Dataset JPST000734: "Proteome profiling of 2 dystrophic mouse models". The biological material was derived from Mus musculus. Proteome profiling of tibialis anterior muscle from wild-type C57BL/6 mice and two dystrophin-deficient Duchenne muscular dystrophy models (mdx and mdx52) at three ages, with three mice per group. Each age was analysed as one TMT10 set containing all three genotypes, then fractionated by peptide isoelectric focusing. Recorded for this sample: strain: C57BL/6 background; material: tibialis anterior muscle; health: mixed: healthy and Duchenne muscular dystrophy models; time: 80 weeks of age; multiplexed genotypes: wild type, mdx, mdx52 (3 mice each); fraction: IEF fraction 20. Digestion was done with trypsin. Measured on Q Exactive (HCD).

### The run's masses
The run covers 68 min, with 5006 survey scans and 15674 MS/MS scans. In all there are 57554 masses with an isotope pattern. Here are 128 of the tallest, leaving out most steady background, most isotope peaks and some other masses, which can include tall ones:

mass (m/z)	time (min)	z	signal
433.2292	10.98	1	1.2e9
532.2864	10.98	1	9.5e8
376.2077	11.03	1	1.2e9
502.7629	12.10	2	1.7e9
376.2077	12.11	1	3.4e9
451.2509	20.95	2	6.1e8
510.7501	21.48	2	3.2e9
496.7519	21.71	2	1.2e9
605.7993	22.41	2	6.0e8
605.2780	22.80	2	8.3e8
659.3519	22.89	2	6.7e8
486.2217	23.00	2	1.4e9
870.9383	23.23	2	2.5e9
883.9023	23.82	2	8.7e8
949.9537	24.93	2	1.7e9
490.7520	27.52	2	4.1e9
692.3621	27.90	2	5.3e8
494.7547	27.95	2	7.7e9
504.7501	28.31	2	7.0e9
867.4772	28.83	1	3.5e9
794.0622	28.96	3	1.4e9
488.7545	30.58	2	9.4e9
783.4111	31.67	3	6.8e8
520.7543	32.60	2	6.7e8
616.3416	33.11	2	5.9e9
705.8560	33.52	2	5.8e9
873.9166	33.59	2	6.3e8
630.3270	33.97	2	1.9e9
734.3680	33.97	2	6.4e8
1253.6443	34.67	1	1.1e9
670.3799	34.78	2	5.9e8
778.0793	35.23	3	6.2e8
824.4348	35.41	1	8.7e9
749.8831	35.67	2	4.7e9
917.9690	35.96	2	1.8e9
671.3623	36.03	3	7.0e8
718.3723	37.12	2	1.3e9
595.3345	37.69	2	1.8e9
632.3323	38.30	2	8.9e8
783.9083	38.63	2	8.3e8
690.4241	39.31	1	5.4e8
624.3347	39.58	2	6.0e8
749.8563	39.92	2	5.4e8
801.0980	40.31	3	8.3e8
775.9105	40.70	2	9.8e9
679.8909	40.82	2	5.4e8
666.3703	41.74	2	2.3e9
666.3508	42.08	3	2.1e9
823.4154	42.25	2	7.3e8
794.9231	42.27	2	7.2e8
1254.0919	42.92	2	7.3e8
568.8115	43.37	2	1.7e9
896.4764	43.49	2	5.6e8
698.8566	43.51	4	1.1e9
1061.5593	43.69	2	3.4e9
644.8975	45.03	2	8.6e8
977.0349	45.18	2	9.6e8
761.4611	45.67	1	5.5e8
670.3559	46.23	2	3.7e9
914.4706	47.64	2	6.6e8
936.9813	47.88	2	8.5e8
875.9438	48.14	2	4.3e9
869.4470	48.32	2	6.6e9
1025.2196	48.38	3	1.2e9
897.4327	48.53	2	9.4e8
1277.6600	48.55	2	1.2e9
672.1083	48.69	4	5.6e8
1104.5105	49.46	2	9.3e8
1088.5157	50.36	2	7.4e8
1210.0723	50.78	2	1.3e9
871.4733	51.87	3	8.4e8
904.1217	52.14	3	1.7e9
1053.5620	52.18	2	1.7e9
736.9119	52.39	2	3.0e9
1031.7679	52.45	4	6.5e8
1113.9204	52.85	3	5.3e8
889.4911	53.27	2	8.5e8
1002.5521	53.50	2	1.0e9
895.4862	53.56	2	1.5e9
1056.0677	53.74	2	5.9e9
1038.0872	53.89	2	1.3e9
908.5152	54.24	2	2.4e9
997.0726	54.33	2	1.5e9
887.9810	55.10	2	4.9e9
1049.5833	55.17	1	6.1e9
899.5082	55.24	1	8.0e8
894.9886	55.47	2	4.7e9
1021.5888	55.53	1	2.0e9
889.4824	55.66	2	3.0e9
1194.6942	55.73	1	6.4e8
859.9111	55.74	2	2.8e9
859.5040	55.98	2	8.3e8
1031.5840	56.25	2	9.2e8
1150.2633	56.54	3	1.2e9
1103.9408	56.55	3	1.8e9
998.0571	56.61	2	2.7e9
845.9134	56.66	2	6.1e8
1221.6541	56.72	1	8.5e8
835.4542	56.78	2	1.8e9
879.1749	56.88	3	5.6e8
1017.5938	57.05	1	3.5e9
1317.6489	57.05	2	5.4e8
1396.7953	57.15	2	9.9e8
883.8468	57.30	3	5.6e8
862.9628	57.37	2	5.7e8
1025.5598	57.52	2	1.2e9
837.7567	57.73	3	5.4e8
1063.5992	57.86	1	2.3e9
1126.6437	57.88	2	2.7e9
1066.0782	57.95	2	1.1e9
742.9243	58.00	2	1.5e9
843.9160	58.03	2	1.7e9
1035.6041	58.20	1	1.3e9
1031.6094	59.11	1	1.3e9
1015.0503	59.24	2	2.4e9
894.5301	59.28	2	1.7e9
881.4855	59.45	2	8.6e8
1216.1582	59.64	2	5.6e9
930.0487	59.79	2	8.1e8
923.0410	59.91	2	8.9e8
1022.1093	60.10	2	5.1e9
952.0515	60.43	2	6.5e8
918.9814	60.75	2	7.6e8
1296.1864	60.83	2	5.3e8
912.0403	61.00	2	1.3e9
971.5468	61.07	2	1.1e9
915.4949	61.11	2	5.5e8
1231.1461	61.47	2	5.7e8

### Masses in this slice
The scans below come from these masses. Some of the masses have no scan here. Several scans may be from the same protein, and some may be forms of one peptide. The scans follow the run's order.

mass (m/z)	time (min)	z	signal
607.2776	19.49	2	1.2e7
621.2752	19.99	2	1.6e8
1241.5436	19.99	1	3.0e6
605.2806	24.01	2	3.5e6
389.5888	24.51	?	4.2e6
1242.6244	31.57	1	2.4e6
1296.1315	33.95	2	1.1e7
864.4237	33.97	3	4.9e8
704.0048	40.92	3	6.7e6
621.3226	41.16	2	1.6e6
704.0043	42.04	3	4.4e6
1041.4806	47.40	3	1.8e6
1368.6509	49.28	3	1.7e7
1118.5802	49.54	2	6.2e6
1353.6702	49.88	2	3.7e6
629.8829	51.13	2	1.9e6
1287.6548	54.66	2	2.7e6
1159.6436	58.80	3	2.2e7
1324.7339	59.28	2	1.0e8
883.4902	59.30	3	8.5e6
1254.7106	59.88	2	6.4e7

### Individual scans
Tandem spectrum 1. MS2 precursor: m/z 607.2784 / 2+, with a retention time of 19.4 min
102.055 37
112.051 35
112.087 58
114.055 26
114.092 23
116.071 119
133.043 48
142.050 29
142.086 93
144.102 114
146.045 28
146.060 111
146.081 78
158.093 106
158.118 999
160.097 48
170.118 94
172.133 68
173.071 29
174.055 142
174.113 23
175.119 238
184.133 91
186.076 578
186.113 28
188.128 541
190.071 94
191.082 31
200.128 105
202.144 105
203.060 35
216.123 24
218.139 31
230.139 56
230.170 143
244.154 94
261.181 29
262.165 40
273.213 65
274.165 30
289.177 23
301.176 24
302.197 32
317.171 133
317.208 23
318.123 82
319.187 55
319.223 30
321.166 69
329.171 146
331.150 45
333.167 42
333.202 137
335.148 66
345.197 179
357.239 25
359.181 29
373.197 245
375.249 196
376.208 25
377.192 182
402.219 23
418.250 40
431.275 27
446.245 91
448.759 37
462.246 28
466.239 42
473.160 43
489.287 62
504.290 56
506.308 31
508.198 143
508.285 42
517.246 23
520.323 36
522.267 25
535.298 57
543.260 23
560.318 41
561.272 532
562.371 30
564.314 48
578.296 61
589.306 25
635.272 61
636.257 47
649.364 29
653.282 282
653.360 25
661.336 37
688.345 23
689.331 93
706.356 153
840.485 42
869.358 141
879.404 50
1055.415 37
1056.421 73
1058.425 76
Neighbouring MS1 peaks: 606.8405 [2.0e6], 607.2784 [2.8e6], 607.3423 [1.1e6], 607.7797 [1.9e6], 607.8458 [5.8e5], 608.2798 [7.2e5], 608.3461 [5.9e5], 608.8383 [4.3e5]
Labelled peaks:
561.272,b3+
653.282,y4+
175.119,y1+
345.197,b1+
508.198,y3-NH3+
230.170,cleaved tag
869.358,y6+
158.093,y1-NH3+
689.331,b4+
446.245,b2+
318.123,y2-NH3+
335.148,y2+
635.272,y4-H2O+
112.087,immonium R-NH3
879.404,b5+
133.043,immonium C(cam)
636.257,y4-NH3+
418.250,a2+
661.336,a4+
543.260,b3-H2O+
Peptide: (tmt)-DTDQW(kyn)C(cam)R
Conf.: 0.90
Source protein: Titin (Ttn, A2ASS6)

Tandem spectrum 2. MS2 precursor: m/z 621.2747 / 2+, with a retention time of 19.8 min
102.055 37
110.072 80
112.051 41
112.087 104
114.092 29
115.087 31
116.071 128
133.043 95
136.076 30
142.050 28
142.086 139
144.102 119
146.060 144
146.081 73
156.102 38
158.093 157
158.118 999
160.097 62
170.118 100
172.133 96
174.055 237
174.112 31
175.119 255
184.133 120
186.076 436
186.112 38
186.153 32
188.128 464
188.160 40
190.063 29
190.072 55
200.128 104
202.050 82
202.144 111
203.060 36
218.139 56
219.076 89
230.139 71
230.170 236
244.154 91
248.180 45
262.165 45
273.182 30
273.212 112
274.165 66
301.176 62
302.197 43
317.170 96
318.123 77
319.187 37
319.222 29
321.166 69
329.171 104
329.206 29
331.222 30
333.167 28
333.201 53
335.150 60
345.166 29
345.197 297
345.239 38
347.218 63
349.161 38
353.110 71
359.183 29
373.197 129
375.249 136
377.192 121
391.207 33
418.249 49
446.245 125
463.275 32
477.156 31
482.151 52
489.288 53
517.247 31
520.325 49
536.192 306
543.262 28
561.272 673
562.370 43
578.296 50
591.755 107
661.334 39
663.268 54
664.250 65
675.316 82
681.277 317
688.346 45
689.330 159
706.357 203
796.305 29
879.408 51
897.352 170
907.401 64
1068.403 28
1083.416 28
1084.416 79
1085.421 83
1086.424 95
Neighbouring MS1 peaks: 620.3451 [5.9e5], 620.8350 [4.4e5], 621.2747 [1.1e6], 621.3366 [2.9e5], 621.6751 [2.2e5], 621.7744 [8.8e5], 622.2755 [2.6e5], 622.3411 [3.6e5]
Compared with scan 1, this peptide measures about 27.99 Da heavier. The peaks in common include scan 1's b1+, b2+, b3+, b4+, y1+ and y2+. Shifted by that mass: that scan's b5+ to 907.401, y4+ to 681.277, y6+ to 897.352.
Labelled peaks:
561.272,b3+
681.277,y4+
536.192,y3-NH3+
345.197,b1+
175.119,y1+
230.170,cleaved tag
897.352,y6+
689.330,b4+
158.093,y1-NH3+
446.245,b2+
112.087,immonium R-NH3
133.043,immonium C(cam)
318.123,y2-NH3+
664.250,y4-NH3+
907.401,b5+
335.150,y2+
663.268,y4-H2O+
879.408,a5+
418.249,a2+
661.334,a4+
796.305,y5+
543.262,b3-H2O+
Peptide: (tmt)-DTDQW(diox)C(cam)R
Conf.: 0.90
Source protein: Titin (Ttn, A2ASS6)

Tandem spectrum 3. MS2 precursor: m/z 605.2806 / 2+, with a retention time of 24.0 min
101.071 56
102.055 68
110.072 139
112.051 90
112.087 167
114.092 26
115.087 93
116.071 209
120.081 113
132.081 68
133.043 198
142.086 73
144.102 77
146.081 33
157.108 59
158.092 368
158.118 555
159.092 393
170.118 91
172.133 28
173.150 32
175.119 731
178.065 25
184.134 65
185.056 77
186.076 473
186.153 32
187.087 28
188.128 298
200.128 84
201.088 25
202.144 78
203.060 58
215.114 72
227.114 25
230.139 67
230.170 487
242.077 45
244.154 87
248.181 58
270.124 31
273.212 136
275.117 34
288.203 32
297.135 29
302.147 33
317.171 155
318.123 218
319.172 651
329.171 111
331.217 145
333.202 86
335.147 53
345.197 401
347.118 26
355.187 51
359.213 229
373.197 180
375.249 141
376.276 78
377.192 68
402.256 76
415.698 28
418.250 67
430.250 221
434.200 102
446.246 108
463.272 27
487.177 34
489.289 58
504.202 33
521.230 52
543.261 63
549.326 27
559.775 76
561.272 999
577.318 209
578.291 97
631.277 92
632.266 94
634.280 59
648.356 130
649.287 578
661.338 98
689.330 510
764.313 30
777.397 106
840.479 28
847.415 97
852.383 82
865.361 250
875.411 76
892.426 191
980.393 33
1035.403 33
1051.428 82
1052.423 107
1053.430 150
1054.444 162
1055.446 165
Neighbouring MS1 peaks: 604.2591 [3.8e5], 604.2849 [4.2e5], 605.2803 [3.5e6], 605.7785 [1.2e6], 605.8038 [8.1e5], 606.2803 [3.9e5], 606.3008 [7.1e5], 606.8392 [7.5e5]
Against scan 1, the neutral mass is about 4.00 Da lighter. The peaks in common include that scan's b1+, b2+, b3+, b4+, y1+ and y2+. Moved by the same mass: scan 1's b5+ to 875.411, y4+ to 649.287, y6+ to 865.361.
Labelled peaks:
561.272,b3+
175.119,y1+
649.287,y4+
689.330,b4+
230.170,cleaved tag
345.197,b1+
159.092,immonium W
158.092,y1-NH3+
865.361,y6+
318.123,y2-NH3+
133.043,immonium C(cam)
112.087,immonium R-NH3
446.246,b2+
661.338,a4+
847.415,a5+
632.266,y4-NH3+
631.277,y4-H2O+
875.411,b5+
418.250,a2+
543.261,b3-H2O+
157.108,y1-H2O+
101.071,immonium Q
335.147,y2+
521.230,y3+
504.202,y3-NH3+
764.313,y5+
Peptide: (tmt)-DTDQWC(cam)R
Conf.: 0.99
Source protein: Titin (Ttn, A2ASS6)
Another precursor seems to contribute: (tmt)-EAFAEDSGR/2 at m/z 605.80, with y3+ 319.172, b2+ 430.250, y4+ 434.200, b3+ 577.318, y6+ 634.280, b4+ 648.356, b5+ 777.397, y8+ 852.383, b6+ 892.426

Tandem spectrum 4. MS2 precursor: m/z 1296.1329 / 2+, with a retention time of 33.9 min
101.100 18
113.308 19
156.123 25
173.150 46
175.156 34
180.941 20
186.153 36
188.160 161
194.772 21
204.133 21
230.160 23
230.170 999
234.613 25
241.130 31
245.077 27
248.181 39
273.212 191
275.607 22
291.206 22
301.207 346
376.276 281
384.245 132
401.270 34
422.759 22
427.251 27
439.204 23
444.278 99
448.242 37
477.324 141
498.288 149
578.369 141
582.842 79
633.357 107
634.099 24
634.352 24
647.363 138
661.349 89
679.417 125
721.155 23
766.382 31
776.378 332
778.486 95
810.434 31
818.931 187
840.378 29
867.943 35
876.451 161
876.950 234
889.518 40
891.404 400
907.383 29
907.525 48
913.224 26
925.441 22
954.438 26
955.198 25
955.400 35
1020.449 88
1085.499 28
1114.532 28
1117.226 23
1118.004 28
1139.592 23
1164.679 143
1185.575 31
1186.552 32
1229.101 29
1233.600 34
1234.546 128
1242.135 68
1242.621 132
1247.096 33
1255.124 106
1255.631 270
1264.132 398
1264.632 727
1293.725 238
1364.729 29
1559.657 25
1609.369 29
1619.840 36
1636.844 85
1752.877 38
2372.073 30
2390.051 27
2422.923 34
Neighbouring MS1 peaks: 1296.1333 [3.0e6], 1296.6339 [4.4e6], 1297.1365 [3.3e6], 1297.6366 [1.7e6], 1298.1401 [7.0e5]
Labelled peaks:
230.170,cleaved tag
1264.632,p-CH4SO++ 13C
891.404,b6-CH4SO+
1264.132,p-CH4SO++
301.207,b1+
776.378,b5-CH4SO+
376.276,y1+
1293.725,y9+
876.950,y13++ 13C
273.212,a1+
818.931,y12++
876.451,y13++
498.288,b3-CH4SO+
1164.679,y8+
477.324,y2+
578.369,y3+
647.363,y9++
384.245,b2-CH4SO+
1234.546,b9-CH4SO+
679.417,y4+
778.486,y5+
661.349,b4-CH4SO+
1020.449,b7-CH4SO+
1636.844,y12+
907.525,y6+
889.518,y6-H2O+
448.242,b2+
1619.840,y12-NH3+
955.400,b6+
867.943,y13-NH3++
907.383,b13++
840.378,b5+
925.441,y14-NH3++
Peptide: (tmt)-AM(ox)NYDDEVDETREVTTTK(tmt)
Conf.: 0.99
Source protein: Titin (Ttn, A2ASS6)

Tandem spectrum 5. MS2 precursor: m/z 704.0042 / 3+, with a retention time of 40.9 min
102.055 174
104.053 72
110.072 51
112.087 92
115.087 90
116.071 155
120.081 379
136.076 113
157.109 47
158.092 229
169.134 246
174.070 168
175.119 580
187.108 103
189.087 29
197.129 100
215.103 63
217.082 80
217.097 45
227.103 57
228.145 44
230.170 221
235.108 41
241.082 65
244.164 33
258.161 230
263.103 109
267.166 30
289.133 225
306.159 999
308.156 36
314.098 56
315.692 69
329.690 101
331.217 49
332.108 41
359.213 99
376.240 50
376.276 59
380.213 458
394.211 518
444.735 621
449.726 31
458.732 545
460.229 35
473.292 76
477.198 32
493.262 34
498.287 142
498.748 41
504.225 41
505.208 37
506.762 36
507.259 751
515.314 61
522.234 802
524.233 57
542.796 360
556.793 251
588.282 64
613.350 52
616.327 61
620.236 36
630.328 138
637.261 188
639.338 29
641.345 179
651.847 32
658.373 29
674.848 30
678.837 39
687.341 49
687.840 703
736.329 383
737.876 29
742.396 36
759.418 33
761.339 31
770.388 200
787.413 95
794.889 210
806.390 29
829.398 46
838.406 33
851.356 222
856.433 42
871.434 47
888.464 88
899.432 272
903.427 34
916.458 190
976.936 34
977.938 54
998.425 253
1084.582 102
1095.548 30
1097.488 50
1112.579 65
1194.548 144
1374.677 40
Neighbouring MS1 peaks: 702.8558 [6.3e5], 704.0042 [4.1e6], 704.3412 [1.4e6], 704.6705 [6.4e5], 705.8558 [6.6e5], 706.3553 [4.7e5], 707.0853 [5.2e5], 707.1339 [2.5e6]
Labelled peaks:
306.159,y2+
522.234,y4+
507.259,b6++
687.840,b9++
175.119,y1+
458.732,b5++
394.211,b4++
736.329,y6+
120.081,immonium F
899.432,b5-NH3+
998.425,y8+
556.793,b7++
169.134,int. PV-CO
258.161,b2++
158.092,y1-NH3+
289.133,y2-NH3+
851.356,y7+
230.170,cleaved tag
794.889,b11++
770.388,b4-NH3+
916.458,b5+
637.261,y5+
641.345,b3-NH3+
102.055,immonium E
1194.548,y10+
498.287,b2-NH3+
630.328,b8++
263.103,int. FD
187.108,int. DV-CO
1084.582,a7+
329.690,b3++
197.129,int. PV
359.213,b1+
787.413,b4+
112.087,immonium R-NH3
888.464,a5+
217.082,int. SE
104.053,immonium M
1112.579,b7+
215.103,int. DV
515.314,b2+
227.103,int. EP
314.098,int. DSE-H2O
1097.488,y9+
331.217,a1+
157.109,y1-H2O+
829.398,b12-H2O++
235.108,int. FD-CO
332.108,int. DSE
504.225,y4-H2O+
498.748,b6-NH3++
1374.677,b9+
678.837,b9-H2O++
505.208,y4-NH3+
620.236,y5-NH3+
759.418,a4+
838.406,b12++
477.198,int. FDVD
449.726,b5-H2O++
1095.548,b7-NH3+
658.373,b3+
189.087,int. SE-CO
Peptide: (tmt)-ERE(me)EEPVFDVDSEMR
Conf.: 0.90
Source protein: Titin (Ttn, A2ASS6)

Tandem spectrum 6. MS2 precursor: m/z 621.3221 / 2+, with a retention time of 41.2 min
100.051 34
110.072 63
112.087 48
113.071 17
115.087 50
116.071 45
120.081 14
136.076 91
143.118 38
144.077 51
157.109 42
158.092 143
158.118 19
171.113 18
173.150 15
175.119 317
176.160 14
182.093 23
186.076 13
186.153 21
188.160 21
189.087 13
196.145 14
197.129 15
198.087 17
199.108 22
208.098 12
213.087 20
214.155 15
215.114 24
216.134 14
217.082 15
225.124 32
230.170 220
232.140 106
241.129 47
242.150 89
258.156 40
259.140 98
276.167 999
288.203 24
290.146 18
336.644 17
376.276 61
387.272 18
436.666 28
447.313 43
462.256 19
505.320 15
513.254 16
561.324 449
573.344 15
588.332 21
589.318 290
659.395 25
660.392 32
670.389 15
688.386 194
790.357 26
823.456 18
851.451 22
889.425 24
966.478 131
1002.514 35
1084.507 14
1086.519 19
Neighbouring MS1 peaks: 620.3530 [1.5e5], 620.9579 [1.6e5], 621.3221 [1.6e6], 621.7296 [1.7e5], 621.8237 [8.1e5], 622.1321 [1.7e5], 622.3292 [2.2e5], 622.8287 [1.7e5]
Labelled peaks:
276.167,y2+
561.324,a3+
175.119,y1+
589.318,b3+
230.170,cleaved tag
688.386,b4+
158.092,y1-NH3+
966.478,b6+
259.140,y2-NH3+
136.076,immonium Y
112.087,immonium R-NH3
157.109,y1-H2O+
258.156,y2-H2O+
660.392,a4+
851.451,b5+
462.256,a2+
823.456,a5+
217.082,int. DT
189.087,int. DT-CO
Peptide: (tmt)-D(-h2o)YVVYDTR
Conf.: 0.85
Source protein: Titin (Ttn, A2ASS6)

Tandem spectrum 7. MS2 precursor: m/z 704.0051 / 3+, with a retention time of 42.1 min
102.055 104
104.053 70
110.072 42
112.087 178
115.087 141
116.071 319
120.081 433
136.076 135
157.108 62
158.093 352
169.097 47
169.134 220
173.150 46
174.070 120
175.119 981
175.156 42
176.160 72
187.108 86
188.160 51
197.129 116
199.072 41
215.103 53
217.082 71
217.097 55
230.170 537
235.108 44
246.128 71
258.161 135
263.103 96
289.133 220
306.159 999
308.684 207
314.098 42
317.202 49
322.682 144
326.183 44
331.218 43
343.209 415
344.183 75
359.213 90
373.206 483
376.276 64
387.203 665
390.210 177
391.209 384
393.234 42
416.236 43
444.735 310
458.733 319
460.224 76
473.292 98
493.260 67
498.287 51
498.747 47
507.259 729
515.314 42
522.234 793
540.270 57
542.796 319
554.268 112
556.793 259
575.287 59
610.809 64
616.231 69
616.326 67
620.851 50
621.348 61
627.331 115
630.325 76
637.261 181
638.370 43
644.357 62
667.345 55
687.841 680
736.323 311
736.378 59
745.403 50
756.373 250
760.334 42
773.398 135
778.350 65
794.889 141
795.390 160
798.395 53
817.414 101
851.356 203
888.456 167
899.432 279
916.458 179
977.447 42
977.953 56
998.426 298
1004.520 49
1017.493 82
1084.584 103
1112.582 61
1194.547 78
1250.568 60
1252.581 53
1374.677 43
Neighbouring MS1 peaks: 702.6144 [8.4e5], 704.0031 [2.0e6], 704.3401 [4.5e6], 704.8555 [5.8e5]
The same precursor as scan 5. A modification may sit on another residue here, which would move the fragments between the two sites. Recurring here: that scan's y1+, y2+, y4+, y5+, y6+, y7+, y8+ and y10+.
Labelled peaks:
306.159,y2+
175.119,y1+
522.234,y4+
507.259,b6++
687.841,b9++
387.203,b4++
230.170,cleaved tag
120.081,immonium F
158.093,y1-NH3+
458.733,b5++
736.323,y6+
998.426,y8+
899.432,b5-NH3+
556.793,b7++
756.373,b4-NH3+
169.134,int. PV-CO
289.133,y2-NH3+
851.356,y7+
637.261,y5+
916.458,b5+
112.087,immonium R-NH3
795.390,b11++ 13C
322.682,b3++
794.889,b11++
773.398,b4+
258.161,b2++
197.129,int. PV
627.331,b3-NH3+
102.055,immonium E
1084.584,a7+
263.103,int. FD
359.213,b1+
187.108,int. DV-CO
1194.547,y10+
630.325,b8++
217.082,int. SE
104.053,immonium M
644.357,b3+
157.108,y1-H2O+
1112.582,b7+
215.103,int. DV
498.287,b2-NH3+
745.403,a4+
498.747,b6-NH3++
235.108,int. FD-CO
331.218,a1+
1374.677,b9+
515.314,b2+
199.072,int. SE-H2O
Peptide: (tmt)-EREEE(me)PVFDVDSEMR
Conf.: 0.90
Source protein: Titin (Ttn, A2ASS6)

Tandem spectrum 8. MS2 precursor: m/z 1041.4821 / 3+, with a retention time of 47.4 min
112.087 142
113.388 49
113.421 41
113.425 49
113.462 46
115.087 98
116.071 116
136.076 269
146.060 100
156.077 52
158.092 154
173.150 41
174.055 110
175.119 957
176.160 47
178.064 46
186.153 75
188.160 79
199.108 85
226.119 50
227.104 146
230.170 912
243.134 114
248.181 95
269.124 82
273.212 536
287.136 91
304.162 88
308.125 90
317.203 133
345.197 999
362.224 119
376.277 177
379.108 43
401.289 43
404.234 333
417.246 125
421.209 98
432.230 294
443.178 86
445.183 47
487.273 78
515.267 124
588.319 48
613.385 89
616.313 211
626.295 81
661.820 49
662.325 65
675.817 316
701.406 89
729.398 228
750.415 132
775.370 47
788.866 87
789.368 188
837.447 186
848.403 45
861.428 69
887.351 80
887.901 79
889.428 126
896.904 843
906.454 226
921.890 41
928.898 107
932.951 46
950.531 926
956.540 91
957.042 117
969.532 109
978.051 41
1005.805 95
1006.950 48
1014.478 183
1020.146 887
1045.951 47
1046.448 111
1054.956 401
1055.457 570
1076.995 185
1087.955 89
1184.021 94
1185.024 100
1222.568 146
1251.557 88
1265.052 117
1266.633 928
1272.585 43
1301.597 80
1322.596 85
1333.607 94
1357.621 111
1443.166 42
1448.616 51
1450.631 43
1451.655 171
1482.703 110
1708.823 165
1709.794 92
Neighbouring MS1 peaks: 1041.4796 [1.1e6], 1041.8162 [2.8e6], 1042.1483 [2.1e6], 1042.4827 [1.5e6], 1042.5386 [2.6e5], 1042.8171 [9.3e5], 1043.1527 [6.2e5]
Labelled peaks:
345.197,b1+
175.119,y1+
1266.633,y12+
950.531,y8+
230.170,cleaved tag
1020.146,p-CH4SO+++
404.234,a2+
432.230,b2+
136.076,immonium Y
729.398,b5-CH4SO+
616.313,b4-CH4SO+
837.447,y7+
1076.995,y19-NH3++
158.092,y1-NH3+
112.087,immonium R-NH3
317.203,a1+
750.415,y6+
889.428,b6-CH4SO+
417.246,y3+
515.267,b3-CH4SO+
1482.703,y14+
928.898,b13++
421.209,int. ISGY
287.136,y2-NH3+
308.125,int. SGY
304.162,y2+
443.178,int. PETD
932.951,y17++
1272.585,y22++
Peptide: (tmt)-DSM(ox)TLC(cam)W(diox)SRPETDGGSDISGYIIER
Conf.: 0.85
Source protein: Titin (Ttn, A2ASS6)

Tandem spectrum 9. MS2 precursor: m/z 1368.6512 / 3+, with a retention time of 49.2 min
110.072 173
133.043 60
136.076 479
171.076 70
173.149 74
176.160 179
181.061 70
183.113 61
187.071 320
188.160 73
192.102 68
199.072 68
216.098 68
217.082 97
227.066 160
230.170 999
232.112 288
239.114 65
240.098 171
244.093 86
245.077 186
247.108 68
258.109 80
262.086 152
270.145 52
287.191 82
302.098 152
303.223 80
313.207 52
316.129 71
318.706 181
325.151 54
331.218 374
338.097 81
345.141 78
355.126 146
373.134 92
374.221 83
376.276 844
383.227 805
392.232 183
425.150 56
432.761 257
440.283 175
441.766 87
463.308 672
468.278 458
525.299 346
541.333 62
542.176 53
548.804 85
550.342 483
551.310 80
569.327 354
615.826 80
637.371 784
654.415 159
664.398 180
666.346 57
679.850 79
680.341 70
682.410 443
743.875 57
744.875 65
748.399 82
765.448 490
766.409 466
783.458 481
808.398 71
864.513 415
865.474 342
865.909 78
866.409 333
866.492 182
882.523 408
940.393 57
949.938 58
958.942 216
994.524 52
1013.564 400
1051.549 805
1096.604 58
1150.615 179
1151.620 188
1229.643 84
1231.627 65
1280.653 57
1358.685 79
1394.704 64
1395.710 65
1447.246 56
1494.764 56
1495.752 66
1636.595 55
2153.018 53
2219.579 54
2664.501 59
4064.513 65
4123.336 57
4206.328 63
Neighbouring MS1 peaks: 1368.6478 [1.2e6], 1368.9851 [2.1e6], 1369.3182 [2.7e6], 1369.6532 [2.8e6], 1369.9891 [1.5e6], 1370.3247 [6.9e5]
Labelled peaks:
230.170,cleaved tag
376.276,y1+
383.227,b5-H2O++
1051.549,y8+
637.371,y4+
463.308,y2+
765.448,b5-H2O+
550.342,y3+
783.458,b5+
136.076,immonium Y
766.409,y5+
468.278,b2+
682.410,b4+
864.513,b6-H2O+
882.523,b6+
1013.564,b7+
331.218,b1+
569.327,b3+
187.071,int. EG
432.761,b6-H2O++
958.942,b15++
1151.620,y9+ 13C
245.077,int. DE
392.232,b5++
664.398,b4-H2O+
1150.615,y9+
440.283,a2+
110.072,immonium H
240.098,int. EQ-H2O
227.066,int. DE-H2O
654.415,a4+
302.098,int. DEG
262.086,int. TC(cam)
355.126,int. DEQ-H2O
217.082,int. TD
373.134,int. DEQ
441.766,b6++
244.093,int. NE
548.804,b8-H2O++
1229.643,b9+
748.399,y5-H2O+
258.109,int. EQ
303.223,a1+
551.310,b3-H2O+
1358.685,b10+
679.850,b10++
345.141,int. TNE
865.909,b13++
808.398,b12++
199.072,int. TD-H2O
216.098,int. TN
239.114,int. HT
541.333,a3+
133.043,immonium C(cam)
949.938,b15-H2O++
1096.604,b8-H2O+
743.875,b11++
1494.764,y12+
425.150,int. YTC(cam)
994.524,y7+
Peptide: (tmt)-THTLTVMTDEQEDEGVYTC(cam)VATNEVGEVESSSK(tmt)
Conf.: 0.99
Source protein: Titin (Ttn, A2ASS6)

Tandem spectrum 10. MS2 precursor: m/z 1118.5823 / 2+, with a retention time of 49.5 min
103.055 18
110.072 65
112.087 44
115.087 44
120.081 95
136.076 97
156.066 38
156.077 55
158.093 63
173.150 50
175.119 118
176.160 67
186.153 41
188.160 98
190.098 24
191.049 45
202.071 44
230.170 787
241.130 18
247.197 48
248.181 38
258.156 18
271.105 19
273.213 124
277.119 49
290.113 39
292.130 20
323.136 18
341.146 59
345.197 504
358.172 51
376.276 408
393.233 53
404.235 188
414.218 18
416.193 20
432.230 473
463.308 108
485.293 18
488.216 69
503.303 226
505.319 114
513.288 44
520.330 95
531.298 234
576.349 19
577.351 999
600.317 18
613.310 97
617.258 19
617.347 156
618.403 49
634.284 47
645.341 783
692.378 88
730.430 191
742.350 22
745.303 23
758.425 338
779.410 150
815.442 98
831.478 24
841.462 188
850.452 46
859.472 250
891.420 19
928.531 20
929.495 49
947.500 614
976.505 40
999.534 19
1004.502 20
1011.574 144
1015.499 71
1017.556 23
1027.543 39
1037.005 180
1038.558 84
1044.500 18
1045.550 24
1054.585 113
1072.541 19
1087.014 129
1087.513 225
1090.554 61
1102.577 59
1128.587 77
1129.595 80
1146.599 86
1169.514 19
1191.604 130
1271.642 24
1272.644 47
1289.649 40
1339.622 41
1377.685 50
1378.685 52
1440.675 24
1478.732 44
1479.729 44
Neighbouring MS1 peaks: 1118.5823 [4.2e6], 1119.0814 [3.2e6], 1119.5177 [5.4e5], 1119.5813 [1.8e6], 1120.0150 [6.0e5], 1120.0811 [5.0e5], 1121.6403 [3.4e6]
Labelled peaks:
577.351,y4+
230.170,cleaved tag
645.341,b4+
947.500,y8+
345.197,b1+
432.230,b2+
376.276,y1+
758.425,b5+
859.472,b6+
531.298,b3+
503.303,a3+
730.430,a5+
841.462,b6-H2O+
404.235,a2+
617.347,a4+
779.410,y6+
1191.604,y10+
463.308,y2+
520.330,y3+
692.378,y5+
1146.599,b8+
1129.595,b8-H2O+ 13C
1128.587,b8-H2O+
1090.554,y9+
1378.685,y11+ 13C
1377.685,y11+
929.495,y8-H2O+
850.452,y7+
1479.729,y12+ 13C
513.288,b3-H2O+
1478.732,y12+
1289.649,b9+
1027.543,b7-H2O+
1045.550,b7+
1271.642,b9-H2O+
831.478,a6+
1017.556,a7+
1072.541,y9-H2O+
414.218,b2-H2O+
Peptide: (tmt)-DSVNLTWTE(me)PASDGGSK(tmt)
Conf.: 0.90
Source protein: Titin (Ttn, A2ASS6)

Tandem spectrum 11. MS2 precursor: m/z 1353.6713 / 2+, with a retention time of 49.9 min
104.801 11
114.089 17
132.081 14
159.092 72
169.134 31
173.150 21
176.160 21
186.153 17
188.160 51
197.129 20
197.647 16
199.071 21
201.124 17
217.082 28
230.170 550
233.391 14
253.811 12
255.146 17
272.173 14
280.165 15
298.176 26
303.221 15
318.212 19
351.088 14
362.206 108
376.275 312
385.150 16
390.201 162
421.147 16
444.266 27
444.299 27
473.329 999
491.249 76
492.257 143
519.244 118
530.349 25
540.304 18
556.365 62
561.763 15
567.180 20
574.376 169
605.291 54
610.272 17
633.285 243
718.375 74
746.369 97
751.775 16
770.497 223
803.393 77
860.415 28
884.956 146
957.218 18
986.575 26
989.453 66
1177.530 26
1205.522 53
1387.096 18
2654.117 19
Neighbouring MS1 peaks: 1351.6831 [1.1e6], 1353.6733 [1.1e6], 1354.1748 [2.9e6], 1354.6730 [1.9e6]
Labelled peaks:
473.329,y2+
230.170,cleaved tag
376.275,y1+
633.285,b3+
770.497,y5+
574.376,y3+
390.201,b1+
519.244,b2+
362.206,a1+
746.369,b4+
803.393,b5+
491.249,a2+
718.375,a4+
159.092,immonium W
989.453,b7+
556.365,y3-H2O+
605.291,a3+
1205.522,b9+
169.134,int. PV-CO
217.082,int. ES
860.415,b6+
298.176,int. PVT
986.575,y7+
1177.530,a9+
199.071,int. ES-H2O
197.129,int. PV
201.124,int. IS
280.165,int. PVT-H2O
Peptide: (tmt)-C(cam)ENLGGESEWSEISEPVTPK(tmt)
Conf.: 0.99
Source protein: Titin (Ttn, A2ASS6)

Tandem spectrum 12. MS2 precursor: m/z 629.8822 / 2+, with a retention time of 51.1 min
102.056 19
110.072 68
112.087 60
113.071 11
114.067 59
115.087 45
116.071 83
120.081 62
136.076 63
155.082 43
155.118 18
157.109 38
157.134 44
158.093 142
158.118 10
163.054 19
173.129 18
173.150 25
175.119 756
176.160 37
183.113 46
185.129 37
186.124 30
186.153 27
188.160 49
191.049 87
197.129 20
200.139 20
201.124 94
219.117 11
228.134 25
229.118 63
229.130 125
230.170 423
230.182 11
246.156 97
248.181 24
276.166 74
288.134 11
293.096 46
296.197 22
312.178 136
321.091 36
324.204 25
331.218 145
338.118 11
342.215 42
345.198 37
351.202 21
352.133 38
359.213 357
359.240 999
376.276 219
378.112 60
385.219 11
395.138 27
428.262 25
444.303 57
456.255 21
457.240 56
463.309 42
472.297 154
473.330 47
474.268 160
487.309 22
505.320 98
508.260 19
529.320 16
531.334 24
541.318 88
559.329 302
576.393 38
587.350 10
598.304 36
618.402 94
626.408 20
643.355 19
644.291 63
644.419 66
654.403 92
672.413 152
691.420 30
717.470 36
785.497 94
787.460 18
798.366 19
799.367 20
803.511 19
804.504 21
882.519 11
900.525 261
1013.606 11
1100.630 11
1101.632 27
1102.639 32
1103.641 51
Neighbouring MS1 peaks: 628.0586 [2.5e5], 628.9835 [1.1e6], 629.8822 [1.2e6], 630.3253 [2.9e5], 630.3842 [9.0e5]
Labelled peaks:
359.240,y3+
175.119,y1+
230.170,cleaved tag
359.213,b1+
559.329,b3+
900.525,b6+
474.268,y4+
472.297,b2+
672.413,b4+
331.218,a1+
158.093,y1-NH3+
229.130,y2-NH3+
246.156,y2+
785.497,b5+
201.124,int. IS
654.403,b4-H2O+
541.318,b3-H2O+
644.419,a4+
229.118,int. LN(deam)
112.087,immonium R-NH3
444.303,a2+
457.240,y4-NH3+
183.113,int. IS-H2O
157.134,int. IA-CO
342.215,y3-NH3+
157.109,y1-H2O+
185.129,int. IA
531.334,a3+
456.255,y4-H2O+
102.056,immonium E
173.129,int. IS-CO
787.460,y7+
882.519,b6-H2O+
1013.606,b7+
587.350,y5+
Peptide: (tmt)-EISILN(deam)IAR
Conf.: 0.99
Source protein: Titin (Ttn, A2ASS6)

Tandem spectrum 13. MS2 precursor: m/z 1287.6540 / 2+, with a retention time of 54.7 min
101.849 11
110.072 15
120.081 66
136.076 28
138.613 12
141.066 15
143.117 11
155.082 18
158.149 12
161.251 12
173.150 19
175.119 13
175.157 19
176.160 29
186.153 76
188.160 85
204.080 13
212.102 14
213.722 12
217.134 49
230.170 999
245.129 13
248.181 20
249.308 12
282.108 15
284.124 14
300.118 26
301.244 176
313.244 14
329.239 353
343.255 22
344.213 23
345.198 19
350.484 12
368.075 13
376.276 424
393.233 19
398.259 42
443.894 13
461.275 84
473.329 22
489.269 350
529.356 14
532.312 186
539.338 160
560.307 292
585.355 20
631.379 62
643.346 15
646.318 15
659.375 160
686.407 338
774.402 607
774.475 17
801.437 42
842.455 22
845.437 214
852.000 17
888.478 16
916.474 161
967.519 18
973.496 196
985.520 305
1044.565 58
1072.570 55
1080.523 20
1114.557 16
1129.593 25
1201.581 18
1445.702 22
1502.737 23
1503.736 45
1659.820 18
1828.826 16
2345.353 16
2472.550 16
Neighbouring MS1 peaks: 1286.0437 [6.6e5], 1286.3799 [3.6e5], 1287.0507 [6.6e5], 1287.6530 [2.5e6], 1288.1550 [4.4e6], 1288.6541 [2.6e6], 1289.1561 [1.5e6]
Labelled peaks:
230.170,cleaved tag
774.402,b5+
376.276,y1+
329.239,b1+
489.269,b2+
686.407,y3+
985.520,y6+
560.307,b3+
845.437,b6+
973.496,b8+
532.312,a3+
301.244,a1+
916.474,b7+
659.375,b4+
539.338,y2+
461.275,a2+
120.081,immonium F
631.379,a4+
1044.565,a9+
1072.570,b9+
217.134,int. PF-CO
801.437,y4+
136.076,immonium Y
300.118,int. PSD
1129.593,b10+
1502.737,y11+
1445.702,y10+
155.082,int. GP
1114.557,y7+
888.478,a7+
282.108,int. PSD-H2O
245.129,int. PF
Peptide: (tmt)-VC(cam)AVN(deam)AAGVGPFSEPSDFYK(tmt)
Conf.: 0.99
Source protein: Titin (Ttn, A2ASS6)

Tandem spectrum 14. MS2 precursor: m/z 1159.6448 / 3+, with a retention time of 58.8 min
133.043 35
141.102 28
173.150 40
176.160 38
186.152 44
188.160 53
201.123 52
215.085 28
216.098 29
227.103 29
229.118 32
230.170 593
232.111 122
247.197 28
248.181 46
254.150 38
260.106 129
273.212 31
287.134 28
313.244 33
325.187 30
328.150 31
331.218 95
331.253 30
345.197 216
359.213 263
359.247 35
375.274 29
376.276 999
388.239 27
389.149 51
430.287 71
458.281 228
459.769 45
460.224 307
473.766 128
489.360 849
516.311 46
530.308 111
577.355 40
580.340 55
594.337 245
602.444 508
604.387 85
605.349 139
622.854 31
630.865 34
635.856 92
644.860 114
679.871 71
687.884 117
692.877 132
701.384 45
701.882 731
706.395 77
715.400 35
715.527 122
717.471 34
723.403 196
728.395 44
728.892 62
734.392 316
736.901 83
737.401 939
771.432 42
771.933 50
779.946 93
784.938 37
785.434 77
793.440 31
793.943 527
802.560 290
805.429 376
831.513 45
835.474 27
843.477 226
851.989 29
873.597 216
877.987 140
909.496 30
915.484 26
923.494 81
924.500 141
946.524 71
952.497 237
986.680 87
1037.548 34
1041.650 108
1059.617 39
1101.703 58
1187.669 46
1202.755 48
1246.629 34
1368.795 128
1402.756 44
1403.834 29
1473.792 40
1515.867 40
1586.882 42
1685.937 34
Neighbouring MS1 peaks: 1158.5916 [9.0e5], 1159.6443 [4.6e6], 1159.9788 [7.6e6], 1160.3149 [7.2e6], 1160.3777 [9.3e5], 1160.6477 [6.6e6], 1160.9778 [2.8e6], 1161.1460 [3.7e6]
Labelled peaks:
376.276,y1+
737.401,b9++
489.360,y2+
701.882,b8++
230.170,cleaved tag
793.943,b10++
602.444,y3+
460.224,b2+
802.560,y5+
594.337,b6++
843.477,b11++
345.197,b1+
873.597,y6+
692.877,b8-H2O++
260.106,int. VC(cam)
473.766,b4++
715.527,y4+
232.111,int. VC(cam)-CO
644.860,b7++
530.308,b5++
635.856,b7-H2O++
986.680,y7+
923.494,b12++
785.434,b10-NH3++
946.524,b4+
728.892,b9-NH3++
1101.703,y8+
201.123,int. SI
389.149,int. C(cam)VE
1202.755,y9+
1187.669,b6+
728.395,b9-H2O++
1402.756,b8+
1586.882,b10+
1473.792,b9+
1059.617,b5+
784.938,b10-H2O++
133.043,immonium C(cam)
359.247,y1-NH3+
1685.937,b11+
1037.548,b14++
229.118,int. VE
1403.834,y11+
216.098,int. TN
287.134,int. TNA
Peptide: (tmt)-DDK(tmt)ELQTNALVC(cam)VENSTDLASILIK(tmt)
Conf.: 0.99
Source protein: Titin (Ttn, A2ASS6)

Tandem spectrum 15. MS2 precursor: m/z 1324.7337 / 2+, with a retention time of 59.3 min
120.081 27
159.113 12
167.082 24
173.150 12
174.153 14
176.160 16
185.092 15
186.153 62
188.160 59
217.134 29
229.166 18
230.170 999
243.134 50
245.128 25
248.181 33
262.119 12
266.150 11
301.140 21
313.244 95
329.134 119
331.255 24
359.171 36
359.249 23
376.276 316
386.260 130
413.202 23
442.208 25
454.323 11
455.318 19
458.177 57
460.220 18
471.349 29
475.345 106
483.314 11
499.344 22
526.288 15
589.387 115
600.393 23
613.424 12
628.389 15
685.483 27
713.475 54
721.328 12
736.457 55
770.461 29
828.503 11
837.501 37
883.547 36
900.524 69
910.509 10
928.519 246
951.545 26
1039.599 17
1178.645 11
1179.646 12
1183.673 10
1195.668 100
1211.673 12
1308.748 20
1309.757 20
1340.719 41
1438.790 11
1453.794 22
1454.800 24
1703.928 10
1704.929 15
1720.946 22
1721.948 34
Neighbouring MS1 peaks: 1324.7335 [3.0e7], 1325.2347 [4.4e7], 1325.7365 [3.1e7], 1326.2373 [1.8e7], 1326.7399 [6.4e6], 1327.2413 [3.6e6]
Labelled peaks:
230.170,cleaved tag
376.276,y1+
928.519,b5+
589.387,y3+
475.345,y2+
1195.668,y8+
900.524,a5+
736.457,y4+
1340.719,b9+
837.501,y5+
359.171,int. PFN
1721.948,y13+ 13C
120.081,immonium F
951.545,y6+
1454.800,b10+ 13C
359.249,y1-NH3+
413.202,int. K(succ)PS
1720.946,y13+
1453.794,b10+
1309.757,y9+ 13C
1308.748,y9+
460.220,int. PFNT
526.288,int. IK(succ)PS
1704.929,y13-NH3+ 13C
1211.673,b8+
721.328,int. PFNTFN
1179.646,y8-NH3+ 13C
1178.645,y8-NH3+
1183.673,a8+
910.509,b5-H2O+
1703.928,y13-NH3+
Peptide: (tmt)-DIEIK(succ)PSVELPFNTFNVK(tmt)
Conf.: 0.85
Source protein: Titin (Ttn, A2ASS6)

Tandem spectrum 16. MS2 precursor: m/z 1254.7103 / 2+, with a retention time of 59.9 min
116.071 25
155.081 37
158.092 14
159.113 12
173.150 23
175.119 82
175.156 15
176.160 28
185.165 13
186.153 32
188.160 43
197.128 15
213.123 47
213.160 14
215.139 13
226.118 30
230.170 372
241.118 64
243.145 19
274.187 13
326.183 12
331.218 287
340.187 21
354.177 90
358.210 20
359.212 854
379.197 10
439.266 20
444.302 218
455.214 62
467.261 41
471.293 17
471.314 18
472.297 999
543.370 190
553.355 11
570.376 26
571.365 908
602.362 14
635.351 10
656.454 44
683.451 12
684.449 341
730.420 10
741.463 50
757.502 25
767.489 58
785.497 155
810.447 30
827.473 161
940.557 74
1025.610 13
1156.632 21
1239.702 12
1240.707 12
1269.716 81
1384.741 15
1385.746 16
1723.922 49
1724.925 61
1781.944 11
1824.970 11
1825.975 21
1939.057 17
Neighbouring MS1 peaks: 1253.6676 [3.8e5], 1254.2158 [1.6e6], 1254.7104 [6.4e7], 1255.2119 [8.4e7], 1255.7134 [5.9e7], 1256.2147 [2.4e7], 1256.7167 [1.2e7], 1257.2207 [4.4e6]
Labelled peaks:
472.297,b2+
571.365,b3+
359.212,b1+
230.170,cleaved tag
684.449,b4+
331.218,a1+
444.302,a2+
543.370,a3+
827.473,y8+
785.497,b5+
354.177,int. PGAQ
175.119,y1+
1269.716,y12+
940.557,y9+
241.118,int. PE(me)
455.214,int. PE(me)VD
1724.925,y16+ 13C
767.489,b5-H2O+
1723.922,y16+
213.123,int. PE(me)-CO
656.454,a4+
467.261,int. PGAQI
155.081,int. PG
810.447,y8-NH3+
226.118,int. PGA
757.502,a5+
1825.975,y17+ 13C
1156.632,y11+
340.187,int. PE(me)V
1385.746,y13+ 13C
1384.741,y13+
197.128,int. IT-H2O
158.092,y1-NH3+
602.362,y5+
213.160,int. LV
1025.610,b7+
185.165,int. LV-CO
274.187,y2+
215.139,int. IT
1240.707,b9+ 13C
1239.702,b9+
1824.970,y17+
553.355,b3-H2O+
730.420,y7+
Peptide: (tmt)-ELVITPE(me)VDLSEIPGAQISVR
Conf.: 0.90
Source protein: Titin (Ttn, A2ASS6)

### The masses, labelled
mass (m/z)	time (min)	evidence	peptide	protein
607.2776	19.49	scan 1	(tmt)-DTDQW(kyn)C(cam)R	Ttn
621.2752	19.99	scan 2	(tmt)-DTDQW(diox)C(cam)R	Ttn
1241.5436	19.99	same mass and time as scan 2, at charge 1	(tmt)-DTDQW(diox)C(cam)R	Ttn
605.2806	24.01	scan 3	(tmt)-DTDQWC(cam)R	Ttn
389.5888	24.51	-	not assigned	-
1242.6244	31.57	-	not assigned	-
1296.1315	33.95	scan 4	(tmt)-AM(ox)NYDDEVDETREVTTTK(tmt)	Ttn
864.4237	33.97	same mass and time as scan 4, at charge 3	(tmt)-AM(ox)NYDDEVDETREVTTTK(tmt)	Ttn
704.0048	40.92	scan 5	(tmt)-ERE(me)EEPVFDVDSEMR	Ttn
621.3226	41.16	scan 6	(tmt)-D(-h2o)YVVYDTR	Ttn
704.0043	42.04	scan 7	(tmt)-EREEE(me)PVFDVDSEMR	Ttn
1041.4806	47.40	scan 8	(tmt)-DSM(ox)TLC(cam)W(diox)SRPETDGGSDISGYIIER	Ttn
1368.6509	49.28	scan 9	(tmt)-THTLTVMTDEQEDEGVYTC(cam)VATNEVGEVESSSK(tmt)	Ttn
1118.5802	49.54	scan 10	(tmt)-DSVNLTWTE(me)PASDGGSK(tmt)	Ttn
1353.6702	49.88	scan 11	(tmt)-C(cam)ENLGGESEWSEISEPVTPK(tmt)	Ttn
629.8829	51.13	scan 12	(tmt)-EISILN(deam)IAR	Ttn
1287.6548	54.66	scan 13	(tmt)-VC(cam)AVN(deam)AAGVGPFSEPSDFYK(tmt)	Ttn
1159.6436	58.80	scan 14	(tmt)-DDK(tmt)ELQTNALVC(cam)VENSTDLASILIK(tmt)	Ttn
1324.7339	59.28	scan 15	(tmt)-DIEIK(succ)PSVELPFNTFNVK(tmt)	Ttn
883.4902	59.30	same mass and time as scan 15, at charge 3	(tmt)-DIEIK(succ)PSVELPFNTFNVK(tmt)	Ttn
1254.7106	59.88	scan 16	(tmt)-ELVITPE(me)VDLSEIPGAQISVR	Ttn

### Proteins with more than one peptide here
- Scans 1, 2, 3, 4, 5, 6, 7, 8, 9, 10, 11, 12, 13, 14, 15 and 16: 13 peptides of Titin (Ttn, A2ASS6). These scans cover residues 27179-27196, 27786-27810, 27968-27982, 28698-28722, 28929-28948, 29345-29365, 31081-31088, 31173-31179, 32376-32408, 32690-32709, 32925-32941, 33010-33027 and 33084-33092 of its 35213 residues.